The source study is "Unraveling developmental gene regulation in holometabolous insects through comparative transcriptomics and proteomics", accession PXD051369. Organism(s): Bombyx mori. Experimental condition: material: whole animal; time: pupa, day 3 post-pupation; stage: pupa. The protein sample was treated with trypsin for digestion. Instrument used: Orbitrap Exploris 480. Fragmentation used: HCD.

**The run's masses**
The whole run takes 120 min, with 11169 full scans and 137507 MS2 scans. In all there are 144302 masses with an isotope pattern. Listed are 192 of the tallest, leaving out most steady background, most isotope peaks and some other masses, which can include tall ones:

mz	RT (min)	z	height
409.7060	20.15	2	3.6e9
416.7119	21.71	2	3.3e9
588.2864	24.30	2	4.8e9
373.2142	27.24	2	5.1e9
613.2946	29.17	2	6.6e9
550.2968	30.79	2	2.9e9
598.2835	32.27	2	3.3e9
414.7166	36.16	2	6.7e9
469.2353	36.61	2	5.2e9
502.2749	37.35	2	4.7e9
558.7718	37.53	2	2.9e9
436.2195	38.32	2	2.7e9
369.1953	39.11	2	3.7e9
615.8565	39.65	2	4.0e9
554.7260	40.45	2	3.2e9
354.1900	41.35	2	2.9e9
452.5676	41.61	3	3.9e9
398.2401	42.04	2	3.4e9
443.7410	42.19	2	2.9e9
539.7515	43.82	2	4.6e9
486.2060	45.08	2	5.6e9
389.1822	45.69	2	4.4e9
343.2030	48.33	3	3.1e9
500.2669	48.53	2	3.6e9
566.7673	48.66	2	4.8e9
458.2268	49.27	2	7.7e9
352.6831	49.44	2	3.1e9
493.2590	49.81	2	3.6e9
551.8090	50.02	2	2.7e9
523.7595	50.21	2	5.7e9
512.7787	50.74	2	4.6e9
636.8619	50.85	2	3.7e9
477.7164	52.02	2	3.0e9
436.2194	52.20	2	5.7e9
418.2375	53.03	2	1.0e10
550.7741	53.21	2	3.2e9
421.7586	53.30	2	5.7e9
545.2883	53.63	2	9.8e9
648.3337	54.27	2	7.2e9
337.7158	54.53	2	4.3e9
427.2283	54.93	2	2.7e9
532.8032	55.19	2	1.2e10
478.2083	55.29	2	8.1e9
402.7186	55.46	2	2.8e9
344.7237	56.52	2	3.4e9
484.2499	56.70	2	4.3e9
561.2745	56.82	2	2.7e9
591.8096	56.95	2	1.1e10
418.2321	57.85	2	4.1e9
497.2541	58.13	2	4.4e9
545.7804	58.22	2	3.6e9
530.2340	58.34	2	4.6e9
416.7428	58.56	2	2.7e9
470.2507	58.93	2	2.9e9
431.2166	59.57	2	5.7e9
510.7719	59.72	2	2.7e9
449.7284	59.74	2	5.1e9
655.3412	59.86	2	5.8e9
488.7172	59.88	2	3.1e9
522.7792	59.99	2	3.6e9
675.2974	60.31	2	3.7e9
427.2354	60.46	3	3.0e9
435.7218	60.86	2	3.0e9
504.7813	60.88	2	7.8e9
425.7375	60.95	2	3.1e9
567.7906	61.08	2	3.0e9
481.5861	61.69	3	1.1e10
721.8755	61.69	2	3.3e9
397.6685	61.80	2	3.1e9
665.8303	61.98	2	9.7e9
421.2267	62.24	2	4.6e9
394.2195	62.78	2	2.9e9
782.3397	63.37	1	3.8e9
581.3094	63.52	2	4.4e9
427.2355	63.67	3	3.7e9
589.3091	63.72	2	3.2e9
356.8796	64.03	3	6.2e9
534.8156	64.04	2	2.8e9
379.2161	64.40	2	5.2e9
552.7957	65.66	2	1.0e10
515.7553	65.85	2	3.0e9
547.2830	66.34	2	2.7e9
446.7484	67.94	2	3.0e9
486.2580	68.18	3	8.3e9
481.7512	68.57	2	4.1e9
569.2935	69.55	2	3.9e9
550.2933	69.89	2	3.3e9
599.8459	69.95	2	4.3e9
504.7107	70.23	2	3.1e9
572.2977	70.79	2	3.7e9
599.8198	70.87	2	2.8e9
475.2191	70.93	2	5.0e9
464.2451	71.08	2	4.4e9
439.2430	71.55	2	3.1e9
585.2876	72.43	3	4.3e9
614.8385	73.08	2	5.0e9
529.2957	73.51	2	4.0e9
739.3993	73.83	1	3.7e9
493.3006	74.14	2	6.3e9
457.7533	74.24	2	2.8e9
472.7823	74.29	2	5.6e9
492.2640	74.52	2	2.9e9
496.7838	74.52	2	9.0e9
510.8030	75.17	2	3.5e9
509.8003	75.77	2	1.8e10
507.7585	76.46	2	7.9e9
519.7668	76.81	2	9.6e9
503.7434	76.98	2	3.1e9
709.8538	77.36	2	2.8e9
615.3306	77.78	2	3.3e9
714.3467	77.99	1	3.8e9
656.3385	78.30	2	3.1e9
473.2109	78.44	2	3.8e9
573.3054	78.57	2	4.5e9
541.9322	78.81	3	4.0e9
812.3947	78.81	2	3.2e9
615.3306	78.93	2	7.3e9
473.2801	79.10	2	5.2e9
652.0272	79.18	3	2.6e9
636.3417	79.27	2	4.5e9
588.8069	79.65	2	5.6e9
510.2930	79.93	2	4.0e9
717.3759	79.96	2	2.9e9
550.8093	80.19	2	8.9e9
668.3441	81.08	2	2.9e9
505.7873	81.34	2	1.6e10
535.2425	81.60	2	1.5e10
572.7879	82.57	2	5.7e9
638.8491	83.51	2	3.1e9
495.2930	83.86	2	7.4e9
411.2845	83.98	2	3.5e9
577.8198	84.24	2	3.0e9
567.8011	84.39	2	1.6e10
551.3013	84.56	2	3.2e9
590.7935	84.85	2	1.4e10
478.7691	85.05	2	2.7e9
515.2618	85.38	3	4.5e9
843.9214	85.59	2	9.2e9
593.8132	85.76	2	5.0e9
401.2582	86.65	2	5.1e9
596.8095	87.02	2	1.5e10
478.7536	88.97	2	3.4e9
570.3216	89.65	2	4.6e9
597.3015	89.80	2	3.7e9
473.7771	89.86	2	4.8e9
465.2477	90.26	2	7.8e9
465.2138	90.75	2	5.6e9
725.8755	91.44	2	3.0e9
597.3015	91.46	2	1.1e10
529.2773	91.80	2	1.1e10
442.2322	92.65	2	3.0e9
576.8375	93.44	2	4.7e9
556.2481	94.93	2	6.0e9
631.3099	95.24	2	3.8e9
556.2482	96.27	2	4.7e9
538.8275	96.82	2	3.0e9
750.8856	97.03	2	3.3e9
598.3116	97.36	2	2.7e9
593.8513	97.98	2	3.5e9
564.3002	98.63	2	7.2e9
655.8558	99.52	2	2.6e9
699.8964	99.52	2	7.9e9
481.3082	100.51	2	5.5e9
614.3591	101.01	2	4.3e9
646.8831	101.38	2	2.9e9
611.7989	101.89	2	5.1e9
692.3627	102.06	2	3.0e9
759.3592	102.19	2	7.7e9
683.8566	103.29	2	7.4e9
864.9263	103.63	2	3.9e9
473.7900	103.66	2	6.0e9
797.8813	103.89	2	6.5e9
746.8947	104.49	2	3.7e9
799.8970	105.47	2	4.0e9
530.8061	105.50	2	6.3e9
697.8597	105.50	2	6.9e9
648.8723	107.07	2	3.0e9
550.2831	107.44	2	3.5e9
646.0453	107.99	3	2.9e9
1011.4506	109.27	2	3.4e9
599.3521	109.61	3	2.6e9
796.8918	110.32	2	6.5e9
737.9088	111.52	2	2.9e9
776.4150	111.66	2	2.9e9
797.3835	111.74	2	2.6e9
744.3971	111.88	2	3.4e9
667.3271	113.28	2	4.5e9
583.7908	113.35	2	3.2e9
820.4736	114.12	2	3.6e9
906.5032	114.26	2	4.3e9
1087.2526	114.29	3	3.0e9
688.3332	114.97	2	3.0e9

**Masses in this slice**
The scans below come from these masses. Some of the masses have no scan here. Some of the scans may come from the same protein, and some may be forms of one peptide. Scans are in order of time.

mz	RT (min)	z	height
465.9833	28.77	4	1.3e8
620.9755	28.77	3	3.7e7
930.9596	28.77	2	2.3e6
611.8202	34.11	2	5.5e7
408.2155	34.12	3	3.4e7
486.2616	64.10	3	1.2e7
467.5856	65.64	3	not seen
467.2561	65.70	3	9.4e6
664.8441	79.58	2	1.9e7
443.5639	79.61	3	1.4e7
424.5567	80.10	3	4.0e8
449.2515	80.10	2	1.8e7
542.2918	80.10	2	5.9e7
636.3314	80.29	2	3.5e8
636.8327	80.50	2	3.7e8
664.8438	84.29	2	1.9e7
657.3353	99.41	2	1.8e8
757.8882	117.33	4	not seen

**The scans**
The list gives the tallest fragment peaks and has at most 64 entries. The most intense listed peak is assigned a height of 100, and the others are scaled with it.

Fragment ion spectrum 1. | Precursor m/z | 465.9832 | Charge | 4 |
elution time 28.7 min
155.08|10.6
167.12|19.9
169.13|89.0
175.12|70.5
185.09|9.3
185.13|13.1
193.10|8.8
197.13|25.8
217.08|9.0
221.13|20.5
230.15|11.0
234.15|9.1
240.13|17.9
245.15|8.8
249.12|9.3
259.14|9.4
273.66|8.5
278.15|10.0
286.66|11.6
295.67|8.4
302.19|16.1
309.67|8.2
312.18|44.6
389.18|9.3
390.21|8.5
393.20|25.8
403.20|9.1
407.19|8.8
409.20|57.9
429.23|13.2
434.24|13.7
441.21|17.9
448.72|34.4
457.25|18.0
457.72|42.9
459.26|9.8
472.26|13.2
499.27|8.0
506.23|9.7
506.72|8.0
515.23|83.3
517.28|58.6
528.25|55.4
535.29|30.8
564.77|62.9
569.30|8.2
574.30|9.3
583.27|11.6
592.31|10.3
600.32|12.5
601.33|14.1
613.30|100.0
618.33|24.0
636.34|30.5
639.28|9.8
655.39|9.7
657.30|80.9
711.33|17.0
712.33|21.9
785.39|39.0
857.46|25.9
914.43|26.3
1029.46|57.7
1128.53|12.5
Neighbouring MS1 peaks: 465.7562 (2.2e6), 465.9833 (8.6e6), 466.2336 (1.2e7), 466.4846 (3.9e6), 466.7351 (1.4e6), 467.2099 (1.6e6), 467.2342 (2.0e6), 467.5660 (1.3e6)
Fragment matches:
| m/z | ion |
|---|---|
| 613.30 | y10++ |
| 169.13 | int(PV-CO) |
| 515.23 | y8++ |
| 657.30 | y5 |
| 175.12 | y1 |
| 564.77 | y9++ |
| 517.28 | b5-H2O |
| 409.20 | y10+++ |
| 1029.46 | y8 |
| 528.25 | y4 |
| 312.18 | y2 |
| 457.72 | y7++ |
| 785.39 | y6 |
| 448.72 | y7-H2O++ |
| 535.29 | b5 |
| 636.34 | b6 |
| 914.43 | y7 |
| 197.13 | int(PV) |
| 393.20 | y6++ |
| 618.33 | b6-H2O |
| 221.13 | int(TF-CO) |
| 434.24 | b4 |
| 1128.53 | y9 |
| 230.15 | b2 |
| 639.28 | y5-H2O |
| 506.23 | y8-H2O++ |
| 259.14 | b5-H2O++ |
| 249.12 | int(TF) |
| 217.08 | int(ES) |
| 407.19 | int(TFGT) |
| 309.67 | b6-H2O++ |
| 569.30 | int(PVDEK) |
| 506.72 | y8-NH3++ |
Candidate: KTFGTTPVDEKESEHR
Certainty: 99%
Also possible: -
Protein: Chitinase-like protein EN03 (EN03, Q9GV28)

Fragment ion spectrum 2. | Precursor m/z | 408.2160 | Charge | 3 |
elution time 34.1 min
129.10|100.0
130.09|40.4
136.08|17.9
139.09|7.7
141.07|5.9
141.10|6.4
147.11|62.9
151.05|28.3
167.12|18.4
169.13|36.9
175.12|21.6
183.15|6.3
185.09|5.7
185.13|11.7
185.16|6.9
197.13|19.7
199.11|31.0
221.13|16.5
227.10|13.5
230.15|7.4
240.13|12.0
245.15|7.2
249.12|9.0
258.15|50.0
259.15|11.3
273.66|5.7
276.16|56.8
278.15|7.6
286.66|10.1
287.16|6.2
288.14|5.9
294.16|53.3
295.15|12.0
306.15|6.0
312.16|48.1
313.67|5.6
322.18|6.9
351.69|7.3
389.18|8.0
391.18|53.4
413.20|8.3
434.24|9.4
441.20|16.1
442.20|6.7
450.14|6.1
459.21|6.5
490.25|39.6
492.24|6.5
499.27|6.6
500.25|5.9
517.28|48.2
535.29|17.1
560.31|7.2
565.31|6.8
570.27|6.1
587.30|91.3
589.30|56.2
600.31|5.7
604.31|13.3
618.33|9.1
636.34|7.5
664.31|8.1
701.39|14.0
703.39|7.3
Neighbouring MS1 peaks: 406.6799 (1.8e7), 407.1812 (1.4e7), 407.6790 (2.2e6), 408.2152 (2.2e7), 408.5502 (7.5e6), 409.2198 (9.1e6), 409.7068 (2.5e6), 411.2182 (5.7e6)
Compared with scan 1, the neutral mass is about 638.28 Da lighter. Recurring here: scan 1's b2, b4, b5 and b6. Shifted by that mass, divided by the ion's charge: that scan's y6 to 147.11 (y1 here), y7 to 276.16 (y2 here), y8 to 391.18 (y3 here), y9 to 490.25 (y4 here), y10++ to 294.16 (y5++ here).
Fragment matches:
| m/z | ion |
|---|---|
| 129.10 | y1-H2O |
| 587.30 | y5 |
| 147.11 | y1 |
| 276.16 | y2 |
| 391.18 | y3 |
| 294.16 | y5++ |
| 258.15 | y2-H2O |
| 517.28 | b5-H2O |
| 312.16 | int(PVD) |
| 130.09 | y1-NH3 |
| 490.25 | y4 |
| 169.13 | int(PV-CO) |
| 199.11 | int(TP) |
| 197.13 | int(PV) |
| 535.29 | b5 |
| 221.13 | int(TF-CO) |
| 441.20 | int(PVDE) |
| 259.15 | b5-H2O++ |
| 434.24 | b4 |
| 618.33 | b6-H2O |
| 249.12 | int(TF) |
| 413.20 | int(TPVD) |
| 636.34 | b6 |
| 230.15 | b2 |
| 306.15 | int(TFG) |
| 288.14 | int(TFG-H2O) |
Candidate: KTFGTTPVDEK
Certainty: 99%
Also possible: -
Protein: Chitinase-like protein EN03 (EN03, Q9GV28)

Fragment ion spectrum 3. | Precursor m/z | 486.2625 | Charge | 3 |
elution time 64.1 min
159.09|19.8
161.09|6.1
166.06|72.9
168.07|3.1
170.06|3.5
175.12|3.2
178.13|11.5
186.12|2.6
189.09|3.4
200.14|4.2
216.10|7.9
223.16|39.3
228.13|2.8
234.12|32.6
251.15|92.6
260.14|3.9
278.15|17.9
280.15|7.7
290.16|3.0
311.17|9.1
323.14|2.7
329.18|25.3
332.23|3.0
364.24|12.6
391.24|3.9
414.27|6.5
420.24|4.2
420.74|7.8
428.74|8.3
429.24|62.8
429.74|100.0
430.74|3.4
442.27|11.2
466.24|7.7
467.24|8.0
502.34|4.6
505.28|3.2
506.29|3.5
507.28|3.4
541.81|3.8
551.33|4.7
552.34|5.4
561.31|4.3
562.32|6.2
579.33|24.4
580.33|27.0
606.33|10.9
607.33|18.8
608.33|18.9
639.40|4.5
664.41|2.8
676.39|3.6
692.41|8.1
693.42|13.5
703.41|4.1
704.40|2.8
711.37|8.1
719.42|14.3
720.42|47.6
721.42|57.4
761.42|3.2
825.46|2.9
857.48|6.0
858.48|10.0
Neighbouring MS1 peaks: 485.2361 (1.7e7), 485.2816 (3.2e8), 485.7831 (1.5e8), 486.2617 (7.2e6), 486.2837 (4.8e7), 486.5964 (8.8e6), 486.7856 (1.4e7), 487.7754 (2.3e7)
Fragment matches:
| m/z | ion |
|---|---|
| 223.16 | y3++ |
| 159.09 | immonium W |
| 161.09 | a2 |
| 502.34 | y4 |
| 639.40 | y5 |
| 541.81 | y9++ |
| 189.09 | b2 |
| 332.23 | y2 |
| 825.46 | y6 |
Candidate: STWGSLWHGIK[Carbamidomethyl]K
Certainty: 35%
Also possible: STWGSLWHGIKK[Carbamidomethyl], 5%
Protein: Chitinase-like protein EN03 (EN03, Q9GV28), if the peptide is right

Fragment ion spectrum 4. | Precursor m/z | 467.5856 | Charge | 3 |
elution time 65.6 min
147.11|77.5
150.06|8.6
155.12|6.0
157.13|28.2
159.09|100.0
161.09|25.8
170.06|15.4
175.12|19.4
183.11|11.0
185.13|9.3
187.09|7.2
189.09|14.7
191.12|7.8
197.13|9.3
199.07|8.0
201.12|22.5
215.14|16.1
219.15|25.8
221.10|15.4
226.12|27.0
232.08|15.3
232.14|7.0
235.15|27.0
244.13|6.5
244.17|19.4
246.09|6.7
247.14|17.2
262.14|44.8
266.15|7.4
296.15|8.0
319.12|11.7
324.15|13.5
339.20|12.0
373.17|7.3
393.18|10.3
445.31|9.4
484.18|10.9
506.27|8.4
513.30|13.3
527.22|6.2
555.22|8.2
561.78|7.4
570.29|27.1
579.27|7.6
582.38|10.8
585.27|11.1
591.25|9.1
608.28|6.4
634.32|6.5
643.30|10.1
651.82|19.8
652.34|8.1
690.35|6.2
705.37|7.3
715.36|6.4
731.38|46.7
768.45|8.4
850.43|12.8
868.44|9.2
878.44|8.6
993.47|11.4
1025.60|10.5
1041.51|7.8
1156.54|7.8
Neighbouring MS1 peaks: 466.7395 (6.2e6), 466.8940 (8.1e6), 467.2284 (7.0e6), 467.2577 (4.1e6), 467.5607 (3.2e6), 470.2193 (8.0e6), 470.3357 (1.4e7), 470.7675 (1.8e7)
Fragment matches:
| m/z | ion |
|---|---|
| 159.09 | immonium W |
| 147.11 | y1 |
| 161.09 | a2 |
| 189.09 | b2 |
| 513.30 | y9++ |
| 582.38 | y5 |
| 1025.60 | y9 |
| 445.31 | y4 |
| 768.45 | y6 |
Candidate: STWGSLWHGIKK picked at isotope +1
Certainty: 90%
Also possible: -
Protein: Chitinase-like protein EN03 (EN03, Q9GV28)

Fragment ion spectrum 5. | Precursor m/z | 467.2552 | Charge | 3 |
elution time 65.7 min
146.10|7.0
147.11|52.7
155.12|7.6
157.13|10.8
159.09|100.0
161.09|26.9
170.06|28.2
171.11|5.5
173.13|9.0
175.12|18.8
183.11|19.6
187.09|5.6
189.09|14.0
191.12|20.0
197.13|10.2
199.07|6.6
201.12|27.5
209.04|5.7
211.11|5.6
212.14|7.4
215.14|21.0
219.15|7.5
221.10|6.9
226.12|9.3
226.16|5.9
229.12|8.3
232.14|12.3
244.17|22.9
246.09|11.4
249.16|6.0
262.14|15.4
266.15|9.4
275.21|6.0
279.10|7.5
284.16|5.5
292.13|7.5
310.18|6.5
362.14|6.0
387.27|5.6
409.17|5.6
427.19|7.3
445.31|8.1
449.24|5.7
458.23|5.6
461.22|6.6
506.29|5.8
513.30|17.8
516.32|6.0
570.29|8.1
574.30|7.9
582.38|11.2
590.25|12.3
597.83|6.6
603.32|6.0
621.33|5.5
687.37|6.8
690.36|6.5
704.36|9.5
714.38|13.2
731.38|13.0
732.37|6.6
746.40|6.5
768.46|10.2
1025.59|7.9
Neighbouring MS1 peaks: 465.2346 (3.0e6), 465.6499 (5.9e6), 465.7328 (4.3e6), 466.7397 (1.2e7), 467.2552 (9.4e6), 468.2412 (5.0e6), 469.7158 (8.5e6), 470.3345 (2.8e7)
Fragment matches:
| m/z | ion |
|---|---|
| 159.09 | immonium W |
| 147.11 | y1 |
| 161.09 | a2 |
| 513.30 | y9++ |
| 189.09 | b2 |
| 582.38 | y5 |
| 768.46 | y6 |
| 445.31 | y4 |
| 1025.59 | y9 |
| 597.83 | y10-NH3++ |
| 275.21 | y2 |
Candidate: STWGSLWHGIKK
Certainty: 99%
Also possible: -
Protein: Chitinase-like protein EN03 (EN03, Q9GV28)

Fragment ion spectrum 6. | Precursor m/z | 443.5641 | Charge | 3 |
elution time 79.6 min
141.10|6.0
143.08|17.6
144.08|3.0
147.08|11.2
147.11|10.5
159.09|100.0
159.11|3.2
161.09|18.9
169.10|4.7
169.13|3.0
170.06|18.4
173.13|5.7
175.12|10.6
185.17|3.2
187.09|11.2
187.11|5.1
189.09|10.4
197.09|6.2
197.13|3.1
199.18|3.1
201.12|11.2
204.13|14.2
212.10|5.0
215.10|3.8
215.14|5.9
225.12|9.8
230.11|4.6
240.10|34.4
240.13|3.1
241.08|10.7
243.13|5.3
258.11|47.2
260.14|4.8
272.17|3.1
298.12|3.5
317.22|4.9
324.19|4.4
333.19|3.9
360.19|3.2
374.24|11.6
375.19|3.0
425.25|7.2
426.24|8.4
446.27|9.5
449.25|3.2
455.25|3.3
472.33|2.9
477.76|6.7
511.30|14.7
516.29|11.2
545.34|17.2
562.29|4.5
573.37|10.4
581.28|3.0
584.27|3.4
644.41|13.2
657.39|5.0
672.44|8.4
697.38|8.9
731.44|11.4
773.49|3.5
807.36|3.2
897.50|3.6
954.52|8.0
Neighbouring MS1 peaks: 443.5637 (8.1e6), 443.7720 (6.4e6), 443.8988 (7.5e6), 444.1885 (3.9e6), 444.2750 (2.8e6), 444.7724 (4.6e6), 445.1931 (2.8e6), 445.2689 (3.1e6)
Fragment matches: nothing assigned
Candidate: not identified

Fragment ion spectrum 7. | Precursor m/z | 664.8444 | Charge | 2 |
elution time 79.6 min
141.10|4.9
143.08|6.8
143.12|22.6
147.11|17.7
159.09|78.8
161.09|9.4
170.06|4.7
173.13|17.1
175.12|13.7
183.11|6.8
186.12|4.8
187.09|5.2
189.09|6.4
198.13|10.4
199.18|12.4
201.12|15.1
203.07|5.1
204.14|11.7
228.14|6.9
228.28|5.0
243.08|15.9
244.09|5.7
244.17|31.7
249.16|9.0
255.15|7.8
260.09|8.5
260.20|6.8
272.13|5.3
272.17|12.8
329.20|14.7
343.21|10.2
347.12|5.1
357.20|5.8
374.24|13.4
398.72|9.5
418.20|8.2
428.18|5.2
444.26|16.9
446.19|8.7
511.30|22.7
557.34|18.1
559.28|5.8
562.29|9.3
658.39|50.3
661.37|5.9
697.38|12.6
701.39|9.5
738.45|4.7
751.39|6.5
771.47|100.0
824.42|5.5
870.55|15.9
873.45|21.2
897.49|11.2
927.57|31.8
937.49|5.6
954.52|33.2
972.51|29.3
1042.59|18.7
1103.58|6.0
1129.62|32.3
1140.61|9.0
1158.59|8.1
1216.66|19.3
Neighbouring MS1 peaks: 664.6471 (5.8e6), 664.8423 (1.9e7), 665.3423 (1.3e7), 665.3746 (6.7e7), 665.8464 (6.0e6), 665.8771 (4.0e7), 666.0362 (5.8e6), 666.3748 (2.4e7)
Fragment matches:
| m/z | ion |
|---|---|
| 159.09 | immonium W |
| 954.52 | y8 |
| 511.30 | y4 |
| 374.24 | y3 |
| 697.38 | y5 |
| 204.14 | y1 |
| 897.49 | y7 |
| 161.09 | a2 |
| 562.29 | y9-NH3++ |
| 1140.61 | y9 |
| 189.09 | b2 |
| 937.49 | y8-NH3 |
| 186.12 | y1-H2O |
Candidate: STWGSLWHGIK[Carbamidomethyl]
Certainty: 45%
Also possible: STWGSLWH[Carbamidomethyl]GIK, 15%
Protein: Chitinase-like protein EN03 (EN03, Q9GV28), if the peptide is right

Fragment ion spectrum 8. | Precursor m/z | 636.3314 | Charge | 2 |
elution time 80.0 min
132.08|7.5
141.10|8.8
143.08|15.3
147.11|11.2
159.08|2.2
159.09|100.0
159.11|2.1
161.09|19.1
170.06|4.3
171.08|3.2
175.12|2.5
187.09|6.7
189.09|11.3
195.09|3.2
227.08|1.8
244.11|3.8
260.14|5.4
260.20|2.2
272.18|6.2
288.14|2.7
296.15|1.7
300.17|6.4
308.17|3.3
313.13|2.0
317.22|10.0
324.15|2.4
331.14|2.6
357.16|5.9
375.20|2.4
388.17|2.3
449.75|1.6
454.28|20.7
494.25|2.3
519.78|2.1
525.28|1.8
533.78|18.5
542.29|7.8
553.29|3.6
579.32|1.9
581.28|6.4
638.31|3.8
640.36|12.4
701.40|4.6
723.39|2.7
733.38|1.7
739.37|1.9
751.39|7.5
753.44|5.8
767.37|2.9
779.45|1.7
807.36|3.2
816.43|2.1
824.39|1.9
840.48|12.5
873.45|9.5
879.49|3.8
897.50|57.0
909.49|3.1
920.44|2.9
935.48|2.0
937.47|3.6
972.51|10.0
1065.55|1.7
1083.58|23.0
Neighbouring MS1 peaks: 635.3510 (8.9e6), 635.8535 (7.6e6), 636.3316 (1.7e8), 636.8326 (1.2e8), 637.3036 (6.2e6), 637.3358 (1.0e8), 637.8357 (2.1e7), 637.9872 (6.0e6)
Relative to scan 5, the neutral mass is about 128.10 Da lighter. Shared peaks include scan 5's b2 and y1. Moved by the same mass: scan 5's y4 to 317.22 (y3 here), y5 to 454.28 (y4 here), y6 to 640.36 (y5 here), y9 to 897.50 (y8 here).
Fragment matches:
| m/z | ion |
|---|---|
| 159.09 | immonium W |
| 897.50 | y8 |
| 1083.58 | y9 |
| 454.28 | y4 |
| 161.09 | a2 |
| 533.78 | y9-NH3++ |
| 840.48 | y7 |
| 640.36 | y5 |
| 189.09 | b2 |
| 147.11 | y1 |
| 317.22 | y3 |
| 542.29 | y9++ |
| 300.17 | int(LW) |
| 272.18 | int(LW-CO) |
| 357.16 | b3-H2O |
| 753.44 | y6 |
| 260.14 | int(TW-CO) |
| 879.49 | y8-H2O |
| 244.11 | int(WG) |
| 308.17 | int(HGI) |
| 171.08 | b2-H2O |
| 195.09 | int(HG) |
| 288.14 | int(TW) |
| 331.14 | int(WGS) |
| 324.15 | int(WH) |
| 494.25 | int(LWHG) |
| 260.20 | y2 |
| 313.13 | int(WGS-H2O) |
| 296.15 | int(WH-CO) |
Candidate: STWGSLWHGIK
Certainty: 99%
Also possible: -
Protein: Chitinase-like protein EN03 (EN03, Q9GV28)

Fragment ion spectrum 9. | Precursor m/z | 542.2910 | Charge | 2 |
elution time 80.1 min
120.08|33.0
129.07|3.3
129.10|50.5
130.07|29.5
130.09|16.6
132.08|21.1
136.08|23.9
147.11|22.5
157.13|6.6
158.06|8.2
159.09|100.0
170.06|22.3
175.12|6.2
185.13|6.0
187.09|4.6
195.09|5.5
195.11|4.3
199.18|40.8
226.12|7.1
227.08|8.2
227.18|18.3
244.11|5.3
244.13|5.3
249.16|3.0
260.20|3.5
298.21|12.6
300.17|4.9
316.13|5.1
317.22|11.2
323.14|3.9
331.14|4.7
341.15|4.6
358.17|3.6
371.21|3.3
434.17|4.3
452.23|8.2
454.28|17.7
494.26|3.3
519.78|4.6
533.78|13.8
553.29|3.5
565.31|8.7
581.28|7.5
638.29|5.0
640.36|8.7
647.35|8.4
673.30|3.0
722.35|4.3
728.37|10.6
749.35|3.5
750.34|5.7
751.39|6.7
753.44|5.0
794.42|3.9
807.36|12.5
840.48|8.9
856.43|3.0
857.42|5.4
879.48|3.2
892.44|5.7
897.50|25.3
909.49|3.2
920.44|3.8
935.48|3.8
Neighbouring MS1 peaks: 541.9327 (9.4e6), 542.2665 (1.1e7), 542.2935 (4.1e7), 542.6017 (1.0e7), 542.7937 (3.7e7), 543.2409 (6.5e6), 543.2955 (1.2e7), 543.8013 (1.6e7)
Against scan 8, this peptide measures about 188.08 Da lighter. Recurring here: that scan's y1, y2, y3, y4, y5, y6, y7 and y8.
Fragment matches:
| m/z | ion |
|---|---|
| 159.09 | immonium W |
| 129.10 | y1-H2O |
| 897.50 | y8 |
| 147.11 | y1 |
| 454.28 | y4 |
| 130.09 | y1-NH3 |
| 533.78 | prec-NH3++ |
| 317.22 | y3 |
| 840.48 | y7 |
| 640.36 | y5 |
| 244.11 | b2 |
| 753.44 | y6 |
| 331.14 | b3 |
| 260.20 | y2 |
| 749.35 | b6-H2O |
| 494.26 | int(LWHG) |
| 879.48 | y8-H2O |
Candidate: WGSLWHGIK
Certainty: 99%
Also possible: -
Protein: Chitinase-like protein EN03 (EN03, Q9GV28)

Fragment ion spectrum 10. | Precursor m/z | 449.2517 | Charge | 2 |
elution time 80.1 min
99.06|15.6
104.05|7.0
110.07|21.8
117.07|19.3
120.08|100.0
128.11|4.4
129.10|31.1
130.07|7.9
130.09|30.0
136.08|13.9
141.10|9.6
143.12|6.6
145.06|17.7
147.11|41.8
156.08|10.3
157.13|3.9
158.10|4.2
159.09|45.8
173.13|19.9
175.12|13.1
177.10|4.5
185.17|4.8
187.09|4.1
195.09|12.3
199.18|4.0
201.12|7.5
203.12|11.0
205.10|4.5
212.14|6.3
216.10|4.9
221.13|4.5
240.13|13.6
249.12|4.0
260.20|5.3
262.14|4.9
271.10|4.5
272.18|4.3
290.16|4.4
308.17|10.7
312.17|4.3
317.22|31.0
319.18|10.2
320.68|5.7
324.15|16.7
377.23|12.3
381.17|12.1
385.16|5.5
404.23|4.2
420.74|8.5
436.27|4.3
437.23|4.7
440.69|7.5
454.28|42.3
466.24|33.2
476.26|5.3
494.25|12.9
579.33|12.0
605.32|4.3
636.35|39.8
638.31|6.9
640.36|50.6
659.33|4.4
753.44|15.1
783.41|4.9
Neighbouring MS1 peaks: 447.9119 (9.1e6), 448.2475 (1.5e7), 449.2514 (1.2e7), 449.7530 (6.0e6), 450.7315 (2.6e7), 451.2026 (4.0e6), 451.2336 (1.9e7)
Against scan 9, the neutral mass is about 186.08 Da lighter. The two peak together, so the shorter may have broken off the longer in the ion source. Recurring here: that scan's y1, y2, y3, y4, y5 and y6. Moved by the same mass: that scan's b3 to 145.06 (b2 here).
Fragment matches:
| m/z | ion |
|---|---|
| 640.36 | y5 |
| 159.09 | immonium W |
| 454.28 | y4 |
| 147.11 | y1 |
| 129.10 | y1-H2O |
| 317.22 | y3 |
| 130.09 | y1-NH3 |
| 110.07 | immonium H |
| 173.13 | int(SL-CO) |
| 117.07 | a2 |
| 145.06 | b2 |
| 324.15 | int(WH) |
| 753.44 | y6 |
| 240.13 | b3-H2O |
| 494.25 | int(LWHG) |
| 195.09 | int(HG) |
| 377.23 | y6++ |
| 381.17 | int(WHG) |
| 308.17 | int(HGI) |
| 420.74 | y7++ |
| 201.12 | int(SL) |
| 638.31 | b6 |
| 320.68 | y5++ |
| 260.20 | y2 |
| 437.23 | int(LWH) |
| 436.27 | y4-H2O |
| 312.17 | y5-NH3++ |
Candidate: GSLWHGIK
Certainty: 99%
Also possible: -
Protein: Chitinase-like protein EN03 (EN03, Q9GV28)

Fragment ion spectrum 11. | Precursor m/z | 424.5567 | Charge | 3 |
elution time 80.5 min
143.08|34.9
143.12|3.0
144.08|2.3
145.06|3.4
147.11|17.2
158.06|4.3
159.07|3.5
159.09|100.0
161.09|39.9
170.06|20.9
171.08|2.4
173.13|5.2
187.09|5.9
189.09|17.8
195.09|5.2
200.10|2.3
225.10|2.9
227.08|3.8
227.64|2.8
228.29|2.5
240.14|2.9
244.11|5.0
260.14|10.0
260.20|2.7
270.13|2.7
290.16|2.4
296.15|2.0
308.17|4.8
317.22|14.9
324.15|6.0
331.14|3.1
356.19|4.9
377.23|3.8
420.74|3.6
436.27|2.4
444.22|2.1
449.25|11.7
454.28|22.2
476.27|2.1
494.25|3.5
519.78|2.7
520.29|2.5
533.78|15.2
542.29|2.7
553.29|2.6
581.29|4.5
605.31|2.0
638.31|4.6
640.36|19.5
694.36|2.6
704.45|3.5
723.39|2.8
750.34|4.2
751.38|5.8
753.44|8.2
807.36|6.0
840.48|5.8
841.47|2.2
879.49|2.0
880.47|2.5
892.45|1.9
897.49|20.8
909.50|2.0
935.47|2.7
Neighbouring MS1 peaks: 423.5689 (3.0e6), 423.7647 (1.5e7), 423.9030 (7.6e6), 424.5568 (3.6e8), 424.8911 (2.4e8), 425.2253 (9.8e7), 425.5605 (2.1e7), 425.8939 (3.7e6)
Same neutral mass as scan 8, at another charge and at about the same time. The peaks in common include scan 8's y2, y3, y4, y5, y6, y7, y8 and y9++.
Fragment matches:
| m/z | ion |
|---|---|
| 159.09 | immonium W |
| 161.09 | a2 |
| 454.28 | y4 |
| 897.49 | y8 |
| 640.36 | y5 |
| 189.09 | b2 |
| 147.11 | y1 |
| 533.78 | y9-NH3++ |
| 317.22 | y3 |
| 449.25 | y8++ |
| 753.44 | y6 |
| 324.15 | int(WH) |
| 840.48 | y7 |
| 195.09 | int(HG) |
| 244.11 | int(WG) |
| 308.17 | int(HGI) |
| 377.23 | y6++ |
| 420.74 | y7++ |
| 494.25 | int(LWHG) |
| 145.06 | int(GS) |
| 331.14 | int(WGS) |
| 227.64 | y4++ |
| 260.20 | y2 |
| 542.29 | y9++ |
| 880.47 | y8-NH3 |
| 171.08 | b2-H2O |
| 436.27 | y4-H2O |
| 879.49 | y8-H2O |
| 296.15 | int(WH-CO) |
Candidate: STWGSLWHGIK
Certainty: 99%
Also possible: -
Protein: Chitinase-like protein EN03 (EN03, Q9GV28)

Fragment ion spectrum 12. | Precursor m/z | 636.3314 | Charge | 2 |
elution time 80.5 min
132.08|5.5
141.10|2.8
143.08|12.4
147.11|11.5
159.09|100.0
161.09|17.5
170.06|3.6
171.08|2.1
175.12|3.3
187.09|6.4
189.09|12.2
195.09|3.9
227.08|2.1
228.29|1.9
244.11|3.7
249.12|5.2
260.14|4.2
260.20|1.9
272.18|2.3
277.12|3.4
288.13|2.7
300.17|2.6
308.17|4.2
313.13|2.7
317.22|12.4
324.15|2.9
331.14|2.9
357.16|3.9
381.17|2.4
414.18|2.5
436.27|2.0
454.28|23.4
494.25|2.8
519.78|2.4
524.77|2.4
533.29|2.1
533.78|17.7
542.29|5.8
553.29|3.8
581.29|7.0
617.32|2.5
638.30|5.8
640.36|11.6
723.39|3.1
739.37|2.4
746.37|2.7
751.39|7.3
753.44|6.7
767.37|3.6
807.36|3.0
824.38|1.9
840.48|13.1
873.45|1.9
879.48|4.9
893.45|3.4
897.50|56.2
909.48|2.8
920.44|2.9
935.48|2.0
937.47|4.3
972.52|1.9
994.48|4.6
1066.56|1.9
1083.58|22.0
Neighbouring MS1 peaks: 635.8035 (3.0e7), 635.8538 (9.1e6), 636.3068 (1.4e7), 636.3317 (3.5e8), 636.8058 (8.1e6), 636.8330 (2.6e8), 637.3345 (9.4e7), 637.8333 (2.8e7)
Same precursor as scan 8. Shared peaks include that scan's y3, y4, y5, y6, y7, y8, y9 and y9++.
Fragment matches:
| m/z | ion |
|---|---|
| 159.09 | immonium W |
| 897.50 | y8 |
| 454.28 | y4 |
| 1083.58 | y9 |
| 533.78 | y9-NH3++ |
| 161.09 | a2 |
| 840.48 | y7 |
| 317.22 | y3 |
| 189.09 | b2 |
| 640.36 | y5 |
| 147.11 | y1 |
| 753.44 | y6 |
| 542.29 | y9++ |
| 879.48 | y8-H2O |
| 260.14 | int(TW-CO) |
| 308.17 | int(HGI) |
| 195.09 | int(HG) |
| 357.16 | b3-H2O |
| 244.11 | int(WG) |
| 331.14 | int(WGS) |
| 324.15 | int(WH) |
| 494.25 | int(LWHG) |
| 288.13 | int(TW) |
| 313.13 | int(WGS-H2O) |
| 300.17 | int(LW) |
| 414.18 | b4-H2O |
| 381.17 | int(WHG) |
| 272.18 | int(LW-CO) |
| 171.08 | b2-H2O |
| 533.29 | y9-H2O++ |
| 436.27 | y4-H2O |
| 260.20 | y2 |
Candidate: STWGSLWHGIK
Certainty: 99%
Also possible: -
Protein: Chitinase-like protein EN03 (EN03, Q9GV28)

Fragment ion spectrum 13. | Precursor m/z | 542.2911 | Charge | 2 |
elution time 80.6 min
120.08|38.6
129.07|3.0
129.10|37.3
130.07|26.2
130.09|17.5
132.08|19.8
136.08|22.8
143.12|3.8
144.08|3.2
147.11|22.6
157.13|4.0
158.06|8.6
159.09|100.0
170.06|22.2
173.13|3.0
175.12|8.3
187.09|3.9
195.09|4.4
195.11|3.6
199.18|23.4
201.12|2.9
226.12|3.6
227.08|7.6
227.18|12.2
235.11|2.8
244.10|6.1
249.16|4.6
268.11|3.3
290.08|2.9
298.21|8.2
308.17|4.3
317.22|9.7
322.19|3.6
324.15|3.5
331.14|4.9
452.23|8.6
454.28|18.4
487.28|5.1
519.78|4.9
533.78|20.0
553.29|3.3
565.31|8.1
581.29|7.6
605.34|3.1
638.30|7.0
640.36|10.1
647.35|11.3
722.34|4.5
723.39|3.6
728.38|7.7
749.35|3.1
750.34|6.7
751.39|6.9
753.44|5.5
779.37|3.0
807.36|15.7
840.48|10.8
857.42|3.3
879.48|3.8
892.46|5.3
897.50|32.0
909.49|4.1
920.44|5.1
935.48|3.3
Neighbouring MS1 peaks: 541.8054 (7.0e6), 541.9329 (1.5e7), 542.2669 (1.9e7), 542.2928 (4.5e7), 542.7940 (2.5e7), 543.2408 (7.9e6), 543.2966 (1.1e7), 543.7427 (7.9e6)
Same precursor as scan 9. The peaks in common include that scan's b3, y1, y3, y4, y5, y6, y7 and y8.
Fragment matches:
| m/z | ion |
|---|---|
| 159.09 | immonium W |
| 129.10 | y1-H2O |
| 897.50 | y8 |
| 147.11 | y1 |
| 533.78 | prec-NH3++ |
| 454.28 | y4 |
| 130.09 | y1-NH3 |
| 840.48 | y7 |
| 640.36 | y5 |
| 317.22 | y3 |
| 753.44 | y6 |
| 331.14 | b3 |
| 308.17 | int(HGI) |
| 879.48 | y8-H2O |
| 749.35 | b6-H2O |
Candidate: WGSLWHGIK
Certainty: 99%
Also possible: -
Protein: Chitinase-like protein EN03 (EN03, Q9GV28)

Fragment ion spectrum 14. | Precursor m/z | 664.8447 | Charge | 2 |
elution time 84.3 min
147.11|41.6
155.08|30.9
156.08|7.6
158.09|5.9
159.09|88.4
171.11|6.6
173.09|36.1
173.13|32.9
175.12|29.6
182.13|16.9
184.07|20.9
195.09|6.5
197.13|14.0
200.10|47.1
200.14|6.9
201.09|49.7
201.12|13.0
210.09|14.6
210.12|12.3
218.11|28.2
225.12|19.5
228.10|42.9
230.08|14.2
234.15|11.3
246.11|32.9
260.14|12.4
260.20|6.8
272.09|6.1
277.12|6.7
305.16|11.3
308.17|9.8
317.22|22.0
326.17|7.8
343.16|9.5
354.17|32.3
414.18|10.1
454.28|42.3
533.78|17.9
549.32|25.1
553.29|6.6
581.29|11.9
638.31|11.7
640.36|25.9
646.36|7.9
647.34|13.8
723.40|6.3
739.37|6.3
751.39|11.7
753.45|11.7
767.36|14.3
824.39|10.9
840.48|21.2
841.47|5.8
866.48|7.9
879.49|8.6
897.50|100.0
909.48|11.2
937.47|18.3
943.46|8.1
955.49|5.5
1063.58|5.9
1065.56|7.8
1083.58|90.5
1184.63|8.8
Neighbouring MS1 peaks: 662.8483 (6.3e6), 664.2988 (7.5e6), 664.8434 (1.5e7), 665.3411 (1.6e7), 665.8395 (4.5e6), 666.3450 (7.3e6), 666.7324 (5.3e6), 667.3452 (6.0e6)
Relative to scan 11, this peptide measures about 57.03 Da heavier. Recurring here: that scan's y1, y2, y3, y4, y5, y6, y7 and y8. Moved by the same mass: scan 11's b2 to 246.11.
Fragment matches:
| m/z | ion |
|---|---|
| 897.50 | y8 |
| 1083.58 | y9 |
| 159.09 | immonium W |
| 228.10 | b2-H2O |
| 454.28 | y4 |
| 147.11 | y1 |
| 173.13 | int(SL-CO) |
| 246.11 | b2 |
| 218.11 | a2 |
| 640.36 | y5 |
| 317.22 | y3 |
| 840.48 | y7 |
| 533.78 | y9-NH3++ |
| 201.12 | int(SL) |
| 753.45 | y6 |
| 414.18 | b3-H2O |
| 308.17 | int(HGI) |
| 1184.63 | y10 |
| 879.49 | y8-H2O |
| 1065.56 | y9-H2O |
| 260.20 | y2 |
| 171.11 | int(GI) |
| 195.09 | int(HG) |
Candidate: [Carbamidomethyl]-STWGSLWHGIK
Certainty: 85%
Also possible: -
Protein: Chitinase-like protein EN03 (EN03, Q9GV28)

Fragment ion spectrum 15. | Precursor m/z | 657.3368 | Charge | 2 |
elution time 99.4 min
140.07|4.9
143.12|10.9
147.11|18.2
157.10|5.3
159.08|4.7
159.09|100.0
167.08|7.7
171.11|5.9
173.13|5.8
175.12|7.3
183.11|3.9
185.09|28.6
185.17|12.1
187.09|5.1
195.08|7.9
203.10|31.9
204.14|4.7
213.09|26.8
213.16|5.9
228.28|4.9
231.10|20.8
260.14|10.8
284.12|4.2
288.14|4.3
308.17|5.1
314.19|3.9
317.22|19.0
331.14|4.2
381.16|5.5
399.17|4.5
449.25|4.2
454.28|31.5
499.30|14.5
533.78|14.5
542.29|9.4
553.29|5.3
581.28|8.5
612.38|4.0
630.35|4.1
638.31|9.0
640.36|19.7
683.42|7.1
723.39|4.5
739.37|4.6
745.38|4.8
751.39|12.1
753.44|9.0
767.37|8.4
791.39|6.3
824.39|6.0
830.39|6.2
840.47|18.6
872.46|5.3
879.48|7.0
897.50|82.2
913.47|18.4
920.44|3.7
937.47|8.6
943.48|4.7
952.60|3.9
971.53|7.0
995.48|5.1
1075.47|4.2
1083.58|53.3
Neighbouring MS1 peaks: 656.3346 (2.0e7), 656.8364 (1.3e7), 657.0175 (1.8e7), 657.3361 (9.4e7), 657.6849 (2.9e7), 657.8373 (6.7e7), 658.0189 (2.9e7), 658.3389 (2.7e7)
Relative to scan 14, the neutral mass is about 15.02 Da lighter. Recurring here: scan 14's y1, y3, y4, y5, y6, y7, y8 and y9. Moved by the same mass: that scan's b2 to 231.10.
Fragment matches:
| m/z | ion |
|---|---|
| 159.09 | immonium W |
| 897.50 | y8 |
| 1083.58 | y9 |
| 203.10 | a2 |
| 454.28 | y4 |
| 213.09 | b2-H2O |
| 231.10 | b2 |
| 640.36 | y5 |
| 317.22 | y3 |
| 840.47 | y7 |
| 147.11 | y1 |
| 533.78 | y9-NH3++ |
| 143.12 | int(GI-CO) |
| 260.14 | int(TW-CO) |
| 542.29 | y9++ |
| 753.44 | y6 |
| 879.48 | y8-H2O |
| 171.11 | int(GI) |
| 308.17 | int(HGI) |
| 399.17 | b3-H2O |
| 288.14 | int(TW) |
| 331.14 | int(WGS) |
| 449.25 | y8++ |
Candidate: [Acetyl]-STWGSLWHGIK
Certainty: 80%
Also possible: -
Protein: Chitinase-like protein EN03 (EN03, Q9GV28), if the peptide is right

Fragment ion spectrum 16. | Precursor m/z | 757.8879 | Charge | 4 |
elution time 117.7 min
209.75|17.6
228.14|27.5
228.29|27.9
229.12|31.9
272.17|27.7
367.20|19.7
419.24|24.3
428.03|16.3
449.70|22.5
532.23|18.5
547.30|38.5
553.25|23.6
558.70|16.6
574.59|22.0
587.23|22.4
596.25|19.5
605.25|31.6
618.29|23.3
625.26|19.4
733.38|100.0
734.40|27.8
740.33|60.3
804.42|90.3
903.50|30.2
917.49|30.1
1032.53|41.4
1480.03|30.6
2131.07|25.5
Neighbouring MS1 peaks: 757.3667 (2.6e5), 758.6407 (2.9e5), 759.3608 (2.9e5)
Fragment matches:
| m/z | ion |
|---|---|
| 733.38 | y5 |
| 804.42 | y6 |
| 1032.53 | y8 |
| 547.30 | b5 |
| 229.12 | int(ID) |
| 903.50 | b9 |
| 917.49 | y7 |
| 272.17 | y2 |
| 228.14 | int(IN) |
| 419.24 | y3 |
| 367.20 | y5++ |
Candidate: TAFINSGVLLAEQYGFDGIDLAWQFPR
Certainty: 90%
Also possible: -
Protein: Chitinase-like protein EN03 (EN03, Q9GV28)

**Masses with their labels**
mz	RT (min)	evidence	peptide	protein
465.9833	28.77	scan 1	KTFGTTPVDEKESEHR	EN03
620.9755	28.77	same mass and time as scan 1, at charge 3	KTFGTTPVDEKESEHR	EN03
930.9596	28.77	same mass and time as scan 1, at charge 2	KTFGTTPVDEKESEHR	EN03
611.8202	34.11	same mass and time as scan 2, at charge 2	KTFGTTPVDEK	EN03
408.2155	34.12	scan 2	KTFGTTPVDEK	EN03
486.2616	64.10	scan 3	STWGSLWHGIK[Carbamidomethyl]K (only a guess)	EN03, if the peptide is right
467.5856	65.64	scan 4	STWGSLWHGIKK picked at isotope +1	EN03
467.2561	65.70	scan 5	STWGSLWHGIKK	EN03
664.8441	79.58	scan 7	STWGSLWHGIK[Carbamidomethyl] (only a guess)	EN03, if the peptide is right
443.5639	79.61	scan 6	unassigned	-
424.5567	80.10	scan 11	STWGSLWHGIK	EN03
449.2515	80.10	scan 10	GSLWHGIK	EN03
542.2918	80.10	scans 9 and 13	WGSLWHGIK	EN03
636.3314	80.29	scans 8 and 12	STWGSLWHGIK	EN03
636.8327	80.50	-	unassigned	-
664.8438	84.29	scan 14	[Carbamidomethyl]-STWGSLWHGIK	EN03
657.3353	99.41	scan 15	[Acetyl]-STWGSLWHGIK (uncertain)	EN03, if the peptide is right
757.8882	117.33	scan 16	TAFINSGVLLAEQYGFDGIDLAWQFPR	EN03

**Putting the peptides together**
- Scans 1, 2, 4, 5, 8, 9, 10, 11, 12, 13, 14 and 16: 7 peptides of Chitinase-like protein EN03 (EN03, Q9GV28). These scans cover residues 129-155 and 163-189 of its 433 residues. Scans 3, 7 and 15 may belong here too.